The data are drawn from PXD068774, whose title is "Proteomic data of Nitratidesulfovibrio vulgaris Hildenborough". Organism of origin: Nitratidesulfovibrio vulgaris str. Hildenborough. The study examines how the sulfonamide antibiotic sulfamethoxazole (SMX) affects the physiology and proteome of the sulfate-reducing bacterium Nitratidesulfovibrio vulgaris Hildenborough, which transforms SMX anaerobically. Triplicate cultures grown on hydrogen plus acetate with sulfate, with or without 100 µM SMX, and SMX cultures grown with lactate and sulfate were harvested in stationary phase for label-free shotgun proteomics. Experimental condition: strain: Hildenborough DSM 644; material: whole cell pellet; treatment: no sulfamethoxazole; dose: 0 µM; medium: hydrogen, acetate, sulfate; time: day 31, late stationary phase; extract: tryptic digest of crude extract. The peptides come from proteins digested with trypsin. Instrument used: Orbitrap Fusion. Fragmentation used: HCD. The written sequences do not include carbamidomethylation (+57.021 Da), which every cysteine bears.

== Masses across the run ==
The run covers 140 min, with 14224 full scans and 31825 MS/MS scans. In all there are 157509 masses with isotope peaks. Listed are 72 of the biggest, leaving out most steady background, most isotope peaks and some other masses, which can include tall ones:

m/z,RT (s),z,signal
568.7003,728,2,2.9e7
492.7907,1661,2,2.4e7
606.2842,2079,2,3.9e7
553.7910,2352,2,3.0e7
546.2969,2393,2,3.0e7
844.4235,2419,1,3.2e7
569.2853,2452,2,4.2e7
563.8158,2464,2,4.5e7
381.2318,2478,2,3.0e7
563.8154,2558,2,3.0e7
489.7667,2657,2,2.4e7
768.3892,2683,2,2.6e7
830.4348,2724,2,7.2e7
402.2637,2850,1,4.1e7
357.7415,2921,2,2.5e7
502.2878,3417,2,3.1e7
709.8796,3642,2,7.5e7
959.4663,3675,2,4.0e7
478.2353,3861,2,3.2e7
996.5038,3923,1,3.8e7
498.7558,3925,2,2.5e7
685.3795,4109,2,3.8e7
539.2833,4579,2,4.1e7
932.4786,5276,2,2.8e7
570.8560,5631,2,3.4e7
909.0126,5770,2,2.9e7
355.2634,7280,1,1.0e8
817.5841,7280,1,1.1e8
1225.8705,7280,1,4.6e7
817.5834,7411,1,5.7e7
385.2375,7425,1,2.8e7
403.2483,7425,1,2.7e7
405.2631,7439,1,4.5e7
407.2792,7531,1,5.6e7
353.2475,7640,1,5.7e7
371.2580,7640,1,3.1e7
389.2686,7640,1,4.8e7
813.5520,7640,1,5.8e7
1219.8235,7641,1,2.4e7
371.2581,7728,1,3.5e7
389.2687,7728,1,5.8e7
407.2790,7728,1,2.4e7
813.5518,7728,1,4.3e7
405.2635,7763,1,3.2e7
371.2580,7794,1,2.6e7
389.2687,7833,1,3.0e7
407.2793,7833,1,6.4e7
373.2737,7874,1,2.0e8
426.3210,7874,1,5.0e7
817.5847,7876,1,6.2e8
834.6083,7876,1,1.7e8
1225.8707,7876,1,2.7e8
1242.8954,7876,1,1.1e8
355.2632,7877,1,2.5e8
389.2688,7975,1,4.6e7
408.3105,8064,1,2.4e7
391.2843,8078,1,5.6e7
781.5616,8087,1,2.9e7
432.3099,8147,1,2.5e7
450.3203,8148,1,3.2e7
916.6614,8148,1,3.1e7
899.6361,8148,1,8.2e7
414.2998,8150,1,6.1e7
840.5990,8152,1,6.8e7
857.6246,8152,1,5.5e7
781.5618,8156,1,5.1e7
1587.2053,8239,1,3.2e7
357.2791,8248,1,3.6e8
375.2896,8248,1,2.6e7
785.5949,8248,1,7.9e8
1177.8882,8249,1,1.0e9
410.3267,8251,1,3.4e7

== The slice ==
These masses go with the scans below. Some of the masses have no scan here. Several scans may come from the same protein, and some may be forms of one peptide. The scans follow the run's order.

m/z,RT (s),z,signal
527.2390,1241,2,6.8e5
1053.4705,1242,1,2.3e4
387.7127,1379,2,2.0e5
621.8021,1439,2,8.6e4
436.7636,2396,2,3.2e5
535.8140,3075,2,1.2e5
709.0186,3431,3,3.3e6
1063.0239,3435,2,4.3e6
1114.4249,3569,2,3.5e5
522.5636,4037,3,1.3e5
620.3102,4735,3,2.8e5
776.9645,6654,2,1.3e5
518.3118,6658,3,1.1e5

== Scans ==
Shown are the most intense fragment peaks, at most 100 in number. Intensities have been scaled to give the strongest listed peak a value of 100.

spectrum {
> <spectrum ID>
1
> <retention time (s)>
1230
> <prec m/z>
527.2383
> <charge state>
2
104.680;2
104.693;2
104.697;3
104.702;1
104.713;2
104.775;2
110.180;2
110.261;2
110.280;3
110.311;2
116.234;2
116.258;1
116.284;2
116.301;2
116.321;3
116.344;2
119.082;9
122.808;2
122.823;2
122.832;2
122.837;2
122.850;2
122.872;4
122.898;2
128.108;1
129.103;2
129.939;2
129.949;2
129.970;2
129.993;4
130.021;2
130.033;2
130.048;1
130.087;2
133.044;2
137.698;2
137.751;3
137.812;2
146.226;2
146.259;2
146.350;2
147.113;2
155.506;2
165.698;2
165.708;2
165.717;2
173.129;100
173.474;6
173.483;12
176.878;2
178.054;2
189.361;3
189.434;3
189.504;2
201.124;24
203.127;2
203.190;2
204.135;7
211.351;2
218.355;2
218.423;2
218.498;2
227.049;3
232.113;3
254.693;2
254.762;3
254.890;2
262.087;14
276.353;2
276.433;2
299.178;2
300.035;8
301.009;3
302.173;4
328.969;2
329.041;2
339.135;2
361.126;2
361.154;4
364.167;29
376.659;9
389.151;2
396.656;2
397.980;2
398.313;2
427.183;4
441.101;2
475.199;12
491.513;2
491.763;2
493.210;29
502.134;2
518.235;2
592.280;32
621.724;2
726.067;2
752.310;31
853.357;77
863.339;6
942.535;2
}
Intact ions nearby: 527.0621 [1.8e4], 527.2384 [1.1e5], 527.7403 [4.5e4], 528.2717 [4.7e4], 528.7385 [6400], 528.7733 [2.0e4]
Suggested sequence: SITCVECGK
Confidence: 99%
From: Transcriptional regulator, putative (DVU_3084, Q726M2)
Peak assignments: a2 (173.13); y7 (853.36); y5 (592.28); y6 (752.31); y4 (493.21); y3 (364.17); b2 (201.12); int(TC) (262.09); y4-H2O (475.20); y6^2 (376.66); y2 (204.14); b3 (302.17); int(TCV) (361.15); y7^2 (427.18); precursor-H2O^2 (518.24); int(CVE) (389.15); y1 (147.11); y1-NH3 (130.09); Imm-C(cam) (133.04); y1-H2O (129.10)

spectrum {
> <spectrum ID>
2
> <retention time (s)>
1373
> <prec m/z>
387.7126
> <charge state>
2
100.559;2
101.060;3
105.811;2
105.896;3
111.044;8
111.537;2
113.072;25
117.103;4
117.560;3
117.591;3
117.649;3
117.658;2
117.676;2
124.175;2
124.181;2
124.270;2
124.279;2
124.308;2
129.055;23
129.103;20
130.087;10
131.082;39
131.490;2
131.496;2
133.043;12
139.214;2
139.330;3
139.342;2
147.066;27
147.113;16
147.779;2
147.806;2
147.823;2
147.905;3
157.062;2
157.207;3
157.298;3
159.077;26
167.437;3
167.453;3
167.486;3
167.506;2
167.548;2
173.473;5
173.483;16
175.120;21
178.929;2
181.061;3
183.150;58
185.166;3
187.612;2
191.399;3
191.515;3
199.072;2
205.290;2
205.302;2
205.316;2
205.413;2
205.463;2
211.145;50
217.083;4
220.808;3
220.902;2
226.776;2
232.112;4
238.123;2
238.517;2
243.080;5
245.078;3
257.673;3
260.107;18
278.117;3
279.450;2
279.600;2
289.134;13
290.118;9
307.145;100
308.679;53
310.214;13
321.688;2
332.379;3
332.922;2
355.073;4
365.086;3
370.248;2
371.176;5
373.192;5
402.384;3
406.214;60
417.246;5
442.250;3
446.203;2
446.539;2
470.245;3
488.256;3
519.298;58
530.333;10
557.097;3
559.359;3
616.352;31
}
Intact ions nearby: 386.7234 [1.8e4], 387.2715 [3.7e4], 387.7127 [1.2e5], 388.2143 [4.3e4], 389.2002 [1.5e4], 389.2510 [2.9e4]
Suggested sequence: GTPLVCK
Confidence: 98%
From: Transcriptional regulator, putative (DVU_3084, Q726M2)
Peak assignments: y2 (307.15); y3 (406.21); y4 (519.30); int(PL-CO) (183.15); y5^2 (308.68); int(PL) (211.15); a2 (131.08); y5 (616.35); b2 (159.08); y1-H2O (129.10); int(VC) (260.11); y1 (147.11); y2-H2O (289.13); int(PLV) (310.21); Imm-C(cam) (133.04); y1-NH3 (130.09); y2-NH3 (290.12); int(LVC) (373.19); int(VC-CO) (232.11); int(PLVC) (470.25); b3-H2O (238.12)

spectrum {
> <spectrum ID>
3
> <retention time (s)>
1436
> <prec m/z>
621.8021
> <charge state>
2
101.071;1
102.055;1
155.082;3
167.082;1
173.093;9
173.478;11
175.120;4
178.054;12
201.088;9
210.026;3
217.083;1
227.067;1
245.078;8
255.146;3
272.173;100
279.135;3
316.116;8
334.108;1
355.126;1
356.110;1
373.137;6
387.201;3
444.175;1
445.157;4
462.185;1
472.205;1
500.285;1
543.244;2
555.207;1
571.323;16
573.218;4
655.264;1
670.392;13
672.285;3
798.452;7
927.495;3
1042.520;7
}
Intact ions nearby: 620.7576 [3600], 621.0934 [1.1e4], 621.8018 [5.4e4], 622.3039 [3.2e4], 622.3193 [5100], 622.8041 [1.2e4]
Suggested sequence: AEDEQVAIDPR
Confidence: 99%
From: Transcriptional regulator, putative (DVU_3084, Q726M2)
Peak assignments: y2 (272.17); y5 (571.32); y6 (670.39); a2 (173.09); b2 (201.09); b3 (316.12); int(ED) (245.08); y7 (798.45); y9 (1042.52); int(DEQ) (373.14); b4 (445.16); y1 (175.12); b5 (573.22); y3 (387.20); y2-NH3 (255.15); b6 (672.29); y8 (927.50); int(ED-CO) (217.08); Imm-E (102.06); y4 (500.29); int(ED-H2O) (227.07); int(DEQV) (472.21); b6-NH3 (655.26); b5-H2O (555.21); int(DEQ-H2O) (355.13); Imm-Q (101.07)

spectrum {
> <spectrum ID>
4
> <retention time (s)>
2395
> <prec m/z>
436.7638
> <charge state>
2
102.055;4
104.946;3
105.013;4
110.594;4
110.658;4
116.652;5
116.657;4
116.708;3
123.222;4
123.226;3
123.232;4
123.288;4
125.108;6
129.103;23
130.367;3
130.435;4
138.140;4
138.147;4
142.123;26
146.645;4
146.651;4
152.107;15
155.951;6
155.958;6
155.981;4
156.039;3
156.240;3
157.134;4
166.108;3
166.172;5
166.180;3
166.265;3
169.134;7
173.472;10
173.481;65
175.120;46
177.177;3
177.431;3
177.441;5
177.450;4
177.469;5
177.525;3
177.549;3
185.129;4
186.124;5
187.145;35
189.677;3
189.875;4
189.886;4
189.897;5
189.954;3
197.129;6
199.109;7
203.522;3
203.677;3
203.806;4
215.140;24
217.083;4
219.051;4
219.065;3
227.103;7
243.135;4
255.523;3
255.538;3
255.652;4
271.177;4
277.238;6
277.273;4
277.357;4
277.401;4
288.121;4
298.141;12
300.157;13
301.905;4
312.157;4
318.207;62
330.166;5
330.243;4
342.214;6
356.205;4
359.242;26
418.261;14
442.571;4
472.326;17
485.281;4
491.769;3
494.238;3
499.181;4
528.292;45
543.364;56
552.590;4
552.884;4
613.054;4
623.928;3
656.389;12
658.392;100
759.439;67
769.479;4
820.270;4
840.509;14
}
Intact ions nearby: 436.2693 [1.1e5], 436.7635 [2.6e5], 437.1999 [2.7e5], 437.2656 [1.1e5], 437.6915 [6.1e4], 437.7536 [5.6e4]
Suggested sequence: LTDALALR
Confidence: 99%
From: Uncharacterized protein (DVU_0495, Q72ES4)
Peak assignments: y6 (658.39); y7 (759.44); y5 (543.36); y1 (175.12); a2 (187.15); y3 (359.24); b2 (215.14); y4 (472.33); int(DAL) (300.16); b2-H2O (197.13); y3-NH3 (342.21); b3 (330.17); b3-H2O (312.16); int(TDA) (288.12); y2-NH3 (271.18)

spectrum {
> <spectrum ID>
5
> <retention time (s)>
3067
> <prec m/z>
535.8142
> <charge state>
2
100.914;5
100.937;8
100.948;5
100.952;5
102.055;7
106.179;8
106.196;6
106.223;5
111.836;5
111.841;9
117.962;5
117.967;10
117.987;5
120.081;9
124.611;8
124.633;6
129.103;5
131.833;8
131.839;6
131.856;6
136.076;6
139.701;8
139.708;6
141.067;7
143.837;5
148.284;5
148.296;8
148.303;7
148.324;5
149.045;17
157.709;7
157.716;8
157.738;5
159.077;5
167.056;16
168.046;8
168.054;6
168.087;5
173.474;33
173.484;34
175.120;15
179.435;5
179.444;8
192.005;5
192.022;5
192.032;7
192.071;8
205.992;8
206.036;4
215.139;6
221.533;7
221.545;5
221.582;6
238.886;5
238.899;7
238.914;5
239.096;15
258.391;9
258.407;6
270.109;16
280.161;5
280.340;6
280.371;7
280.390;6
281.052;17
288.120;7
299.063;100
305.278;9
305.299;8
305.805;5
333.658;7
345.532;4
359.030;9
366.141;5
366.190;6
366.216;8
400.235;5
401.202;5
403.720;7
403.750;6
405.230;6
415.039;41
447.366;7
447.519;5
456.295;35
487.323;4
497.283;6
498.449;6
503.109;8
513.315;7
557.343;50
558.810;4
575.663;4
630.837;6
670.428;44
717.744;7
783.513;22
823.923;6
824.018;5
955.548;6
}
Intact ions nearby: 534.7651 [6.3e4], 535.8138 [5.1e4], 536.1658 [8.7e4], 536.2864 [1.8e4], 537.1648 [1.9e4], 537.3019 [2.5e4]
Suggested sequence: GTELLTPALR
Confidence: 99%
From: Glycoprotease family protein, putative (DVU_0864, Q72DR5)
Peak assignments: y5 (557.34); y6 (670.43); y4 (456.30); y7 (783.51); b3-H2O (270.11); y1 (175.12); b2-H2O (141.07); b3 (288.12); Imm-E (102.06); b4 (401.20); b2 (159.08)

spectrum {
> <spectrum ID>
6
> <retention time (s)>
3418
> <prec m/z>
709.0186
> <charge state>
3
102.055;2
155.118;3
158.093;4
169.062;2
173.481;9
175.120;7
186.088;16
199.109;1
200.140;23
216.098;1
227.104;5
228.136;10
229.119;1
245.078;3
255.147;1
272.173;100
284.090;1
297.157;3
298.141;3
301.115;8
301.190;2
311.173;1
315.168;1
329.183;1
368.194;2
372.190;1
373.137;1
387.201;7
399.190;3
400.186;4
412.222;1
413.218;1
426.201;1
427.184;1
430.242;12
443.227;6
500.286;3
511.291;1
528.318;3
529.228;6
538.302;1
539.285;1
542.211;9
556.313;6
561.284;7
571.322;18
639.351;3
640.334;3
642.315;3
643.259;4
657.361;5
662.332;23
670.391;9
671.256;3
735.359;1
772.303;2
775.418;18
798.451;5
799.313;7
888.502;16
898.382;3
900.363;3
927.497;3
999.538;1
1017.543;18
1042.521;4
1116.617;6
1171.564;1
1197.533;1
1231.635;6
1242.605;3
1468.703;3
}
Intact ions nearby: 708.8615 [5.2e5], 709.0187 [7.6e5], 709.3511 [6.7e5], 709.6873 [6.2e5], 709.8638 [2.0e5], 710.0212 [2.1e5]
Against scan 3, this peptide measures about 882.44 Da heavier. Recurring here: scan 3's y2, y3, y4, y5, y6, y7, y8 and y9.
Suggested sequence: NISAGITPEAEDEQVAIDPR
Confidence: 99%
From: Transcriptional regulator, putative (DVU_3084, Q726M2)
Peak assignments: y2 (272.17); a2 (200.14); y5 (571.32); b2 (228.14); y6 (670.39); int(PEAED) (542.21); y3 (387.20); y1 (175.12); b6 (556.31); b5 (443.23); b7 (657.36); y7 (798.45); int(PE) (227.10); y1-NH3 (158.09); y9 (1042.52); int(PEAEDE) (671.26); int(ED) (245.08); b3-H2O (297.16); y8 (927.50); y11 (1242.61); a6 (528.32); b7-NH3 (640.33); y4 (500.29); y13 (1468.70); b7-H2O (639.35); b3-NH3 (298.14); int(TPEA) (399.19); Imm-E (102.06); b4-H2O (368.19); y10 (1171.56); int(ID) (229.12); int(TP) (199.11); int(ISAG) (329.18); int(PEAE) (427.18); b6-NH3 (539.29); y2-NH3 (255.15); b6-H2O (538.30); b5-NH3 (426.20); b3 (315.17); int(SAG) (216.10); int(DEQ) (373.14)
Looks chimeric with: NADVELITMPSAR (2+), giving b2 (186.09); b3 (301.12); b4 (400.19); y4 (430.24); b5 (529.23); y5 (561.28); b6 (642.32); y6 (662.33); y7 (775.42); y8 (888.50); y9 (1017.54); y10 (1116.62); y11 (1231.64)

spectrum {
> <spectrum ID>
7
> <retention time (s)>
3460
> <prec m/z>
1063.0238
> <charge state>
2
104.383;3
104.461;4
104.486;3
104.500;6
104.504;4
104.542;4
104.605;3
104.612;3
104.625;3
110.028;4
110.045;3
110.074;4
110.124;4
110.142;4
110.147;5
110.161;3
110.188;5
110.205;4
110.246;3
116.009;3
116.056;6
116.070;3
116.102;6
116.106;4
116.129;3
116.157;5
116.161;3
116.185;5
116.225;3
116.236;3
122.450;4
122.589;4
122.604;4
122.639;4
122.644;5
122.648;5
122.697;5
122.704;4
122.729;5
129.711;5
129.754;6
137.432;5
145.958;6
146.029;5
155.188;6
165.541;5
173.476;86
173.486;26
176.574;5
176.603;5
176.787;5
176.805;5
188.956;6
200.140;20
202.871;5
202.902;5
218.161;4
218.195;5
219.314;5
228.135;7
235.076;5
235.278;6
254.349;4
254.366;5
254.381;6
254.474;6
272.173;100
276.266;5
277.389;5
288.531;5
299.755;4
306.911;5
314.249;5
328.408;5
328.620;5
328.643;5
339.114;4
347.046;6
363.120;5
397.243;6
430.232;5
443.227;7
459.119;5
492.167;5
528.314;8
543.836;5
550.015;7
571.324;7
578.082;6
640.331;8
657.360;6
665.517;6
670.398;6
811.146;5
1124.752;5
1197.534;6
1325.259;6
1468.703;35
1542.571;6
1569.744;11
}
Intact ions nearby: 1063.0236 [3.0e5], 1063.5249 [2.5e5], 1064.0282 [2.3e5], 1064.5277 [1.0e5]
Same neutral mass as scan 6, in a different charge state. Recurring here: scan 6's b2, b5, b7, y2, y5, y6 and y13.
Suggested sequence: NISAGITPEAEDEQVAIDPR
Confidence: 90%
From: Transcriptional regulator, putative (DVU_3084, Q726M2)
Peak assignments: y2 (272.17); y13 (1468.70); a2 (200.14); y14 (1569.74); b7-NH3 (640.33); y5 (571.32); b2 (228.14); b5 (443.23); y6 (670.40); b7 (657.36)

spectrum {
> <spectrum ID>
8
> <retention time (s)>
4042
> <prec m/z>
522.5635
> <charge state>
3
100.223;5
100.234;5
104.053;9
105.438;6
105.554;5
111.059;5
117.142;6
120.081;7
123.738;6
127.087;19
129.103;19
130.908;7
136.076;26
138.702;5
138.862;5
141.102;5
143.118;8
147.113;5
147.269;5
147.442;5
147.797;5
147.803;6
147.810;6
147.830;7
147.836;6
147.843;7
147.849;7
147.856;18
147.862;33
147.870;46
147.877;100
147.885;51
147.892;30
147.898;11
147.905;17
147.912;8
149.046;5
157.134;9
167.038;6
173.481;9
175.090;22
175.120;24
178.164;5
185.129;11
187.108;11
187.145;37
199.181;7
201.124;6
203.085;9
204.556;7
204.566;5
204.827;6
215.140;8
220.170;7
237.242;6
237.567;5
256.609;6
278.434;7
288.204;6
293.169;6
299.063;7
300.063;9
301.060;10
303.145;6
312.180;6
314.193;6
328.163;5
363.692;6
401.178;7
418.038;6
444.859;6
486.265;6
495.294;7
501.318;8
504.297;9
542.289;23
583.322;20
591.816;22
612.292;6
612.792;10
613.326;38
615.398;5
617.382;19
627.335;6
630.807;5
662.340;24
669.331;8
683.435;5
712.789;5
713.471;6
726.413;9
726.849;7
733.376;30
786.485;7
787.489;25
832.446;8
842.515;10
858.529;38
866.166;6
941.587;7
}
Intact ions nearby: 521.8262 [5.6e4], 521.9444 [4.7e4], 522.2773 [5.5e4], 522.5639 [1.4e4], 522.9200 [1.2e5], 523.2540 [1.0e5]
Suggested sequence: TMTEDDM(ox)LAMVHR
Confidence: 60%
Alternative assignments: TM(ox)TEDDMLAMVHR, probability 30%
From: Transcriptional regulator, putative (DVU_3084, Q726M2)
Peak assignments, assuming the first: y5 (613.33); y1 (175.12); y4 (542.29); y6 (726.41); Imm-M (104.05); y2 (312.18)
Looks chimeric with: AMEYGAVEVITKPR (3+), giving b2 (203.09); y4 (501.32); y6 (713.47); y7 (842.52); y8 (941.59)

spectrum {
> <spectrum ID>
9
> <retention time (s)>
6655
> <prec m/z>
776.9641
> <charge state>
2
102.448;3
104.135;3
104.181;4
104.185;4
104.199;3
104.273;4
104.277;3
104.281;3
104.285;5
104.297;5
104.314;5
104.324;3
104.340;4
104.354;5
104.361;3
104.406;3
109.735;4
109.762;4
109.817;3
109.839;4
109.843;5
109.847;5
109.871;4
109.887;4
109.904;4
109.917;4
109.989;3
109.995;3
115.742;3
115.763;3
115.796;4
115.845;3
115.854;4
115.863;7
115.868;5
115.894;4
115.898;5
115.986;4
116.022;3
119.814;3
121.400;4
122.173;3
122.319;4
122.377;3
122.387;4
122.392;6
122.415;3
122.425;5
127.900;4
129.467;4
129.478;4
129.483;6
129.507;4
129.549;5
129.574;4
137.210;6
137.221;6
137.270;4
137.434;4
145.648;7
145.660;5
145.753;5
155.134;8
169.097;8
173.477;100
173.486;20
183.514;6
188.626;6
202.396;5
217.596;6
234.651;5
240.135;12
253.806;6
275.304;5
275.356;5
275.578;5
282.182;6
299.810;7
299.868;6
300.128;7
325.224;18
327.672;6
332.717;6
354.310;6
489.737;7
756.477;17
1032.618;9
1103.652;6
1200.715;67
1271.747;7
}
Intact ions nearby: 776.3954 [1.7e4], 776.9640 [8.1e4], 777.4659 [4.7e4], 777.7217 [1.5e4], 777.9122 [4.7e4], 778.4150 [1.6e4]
Suggested sequence: LPAAPAYLAGIINLR
Confidence: 90%
From: Chemotaxis protein CheW (DVU_2074, Q72AC3)
Peak assignments: y11 (1200.72); y7 (756.48); y9 (1032.62); y12 (1271.75); b3 (282.18); y10 (1103.65)

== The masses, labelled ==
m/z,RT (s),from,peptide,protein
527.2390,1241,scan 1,SITCVECGK,"Transcriptional regulator, putative (Q726M2)"
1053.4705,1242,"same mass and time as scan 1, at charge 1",SITCVECGK,"Transcriptional regulator, putative (Q726M2)"
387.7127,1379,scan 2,GTPLVCK,"Transcriptional regulator, putative (Q726M2)"
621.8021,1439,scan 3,AEDEQVAIDPR,"Transcriptional regulator, putative (Q726M2)"
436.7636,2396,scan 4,LTDALALR,Uncharacterized protein (Q72ES4)
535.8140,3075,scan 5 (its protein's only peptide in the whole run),GTELLTPALR,"Glycoprotease family protein, putative (Q72DR5) (rests on one peptide)"
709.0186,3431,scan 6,NISAGITPEAEDEQVAIDPR,"Transcriptional regulator, putative (Q726M2)"
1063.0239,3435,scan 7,NISAGITPEAEDEQVAIDPR,"Transcriptional regulator, putative (Q726M2)"
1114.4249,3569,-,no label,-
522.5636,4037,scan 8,TMTEDDM(ox)LAMVHR (site uncertain),"Transcriptional regulator, putative (Q726M2)"
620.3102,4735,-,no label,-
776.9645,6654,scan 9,LPAAPAYLAGIINLR,Chemotaxis protein CheW (Q72AC3)
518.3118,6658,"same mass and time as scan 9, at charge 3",LPAAPAYLAGIINLR,Chemotaxis protein CheW (Q72AC3)

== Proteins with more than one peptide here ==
- Scans 1, 2, 3, 6, 7 and 8: 5 peptides of Transcriptional regulator, putative (DVU_3084, Q726M2). These scans cover residues 20-32, 39-58, 65-73 and 102-108 of its 128 residues.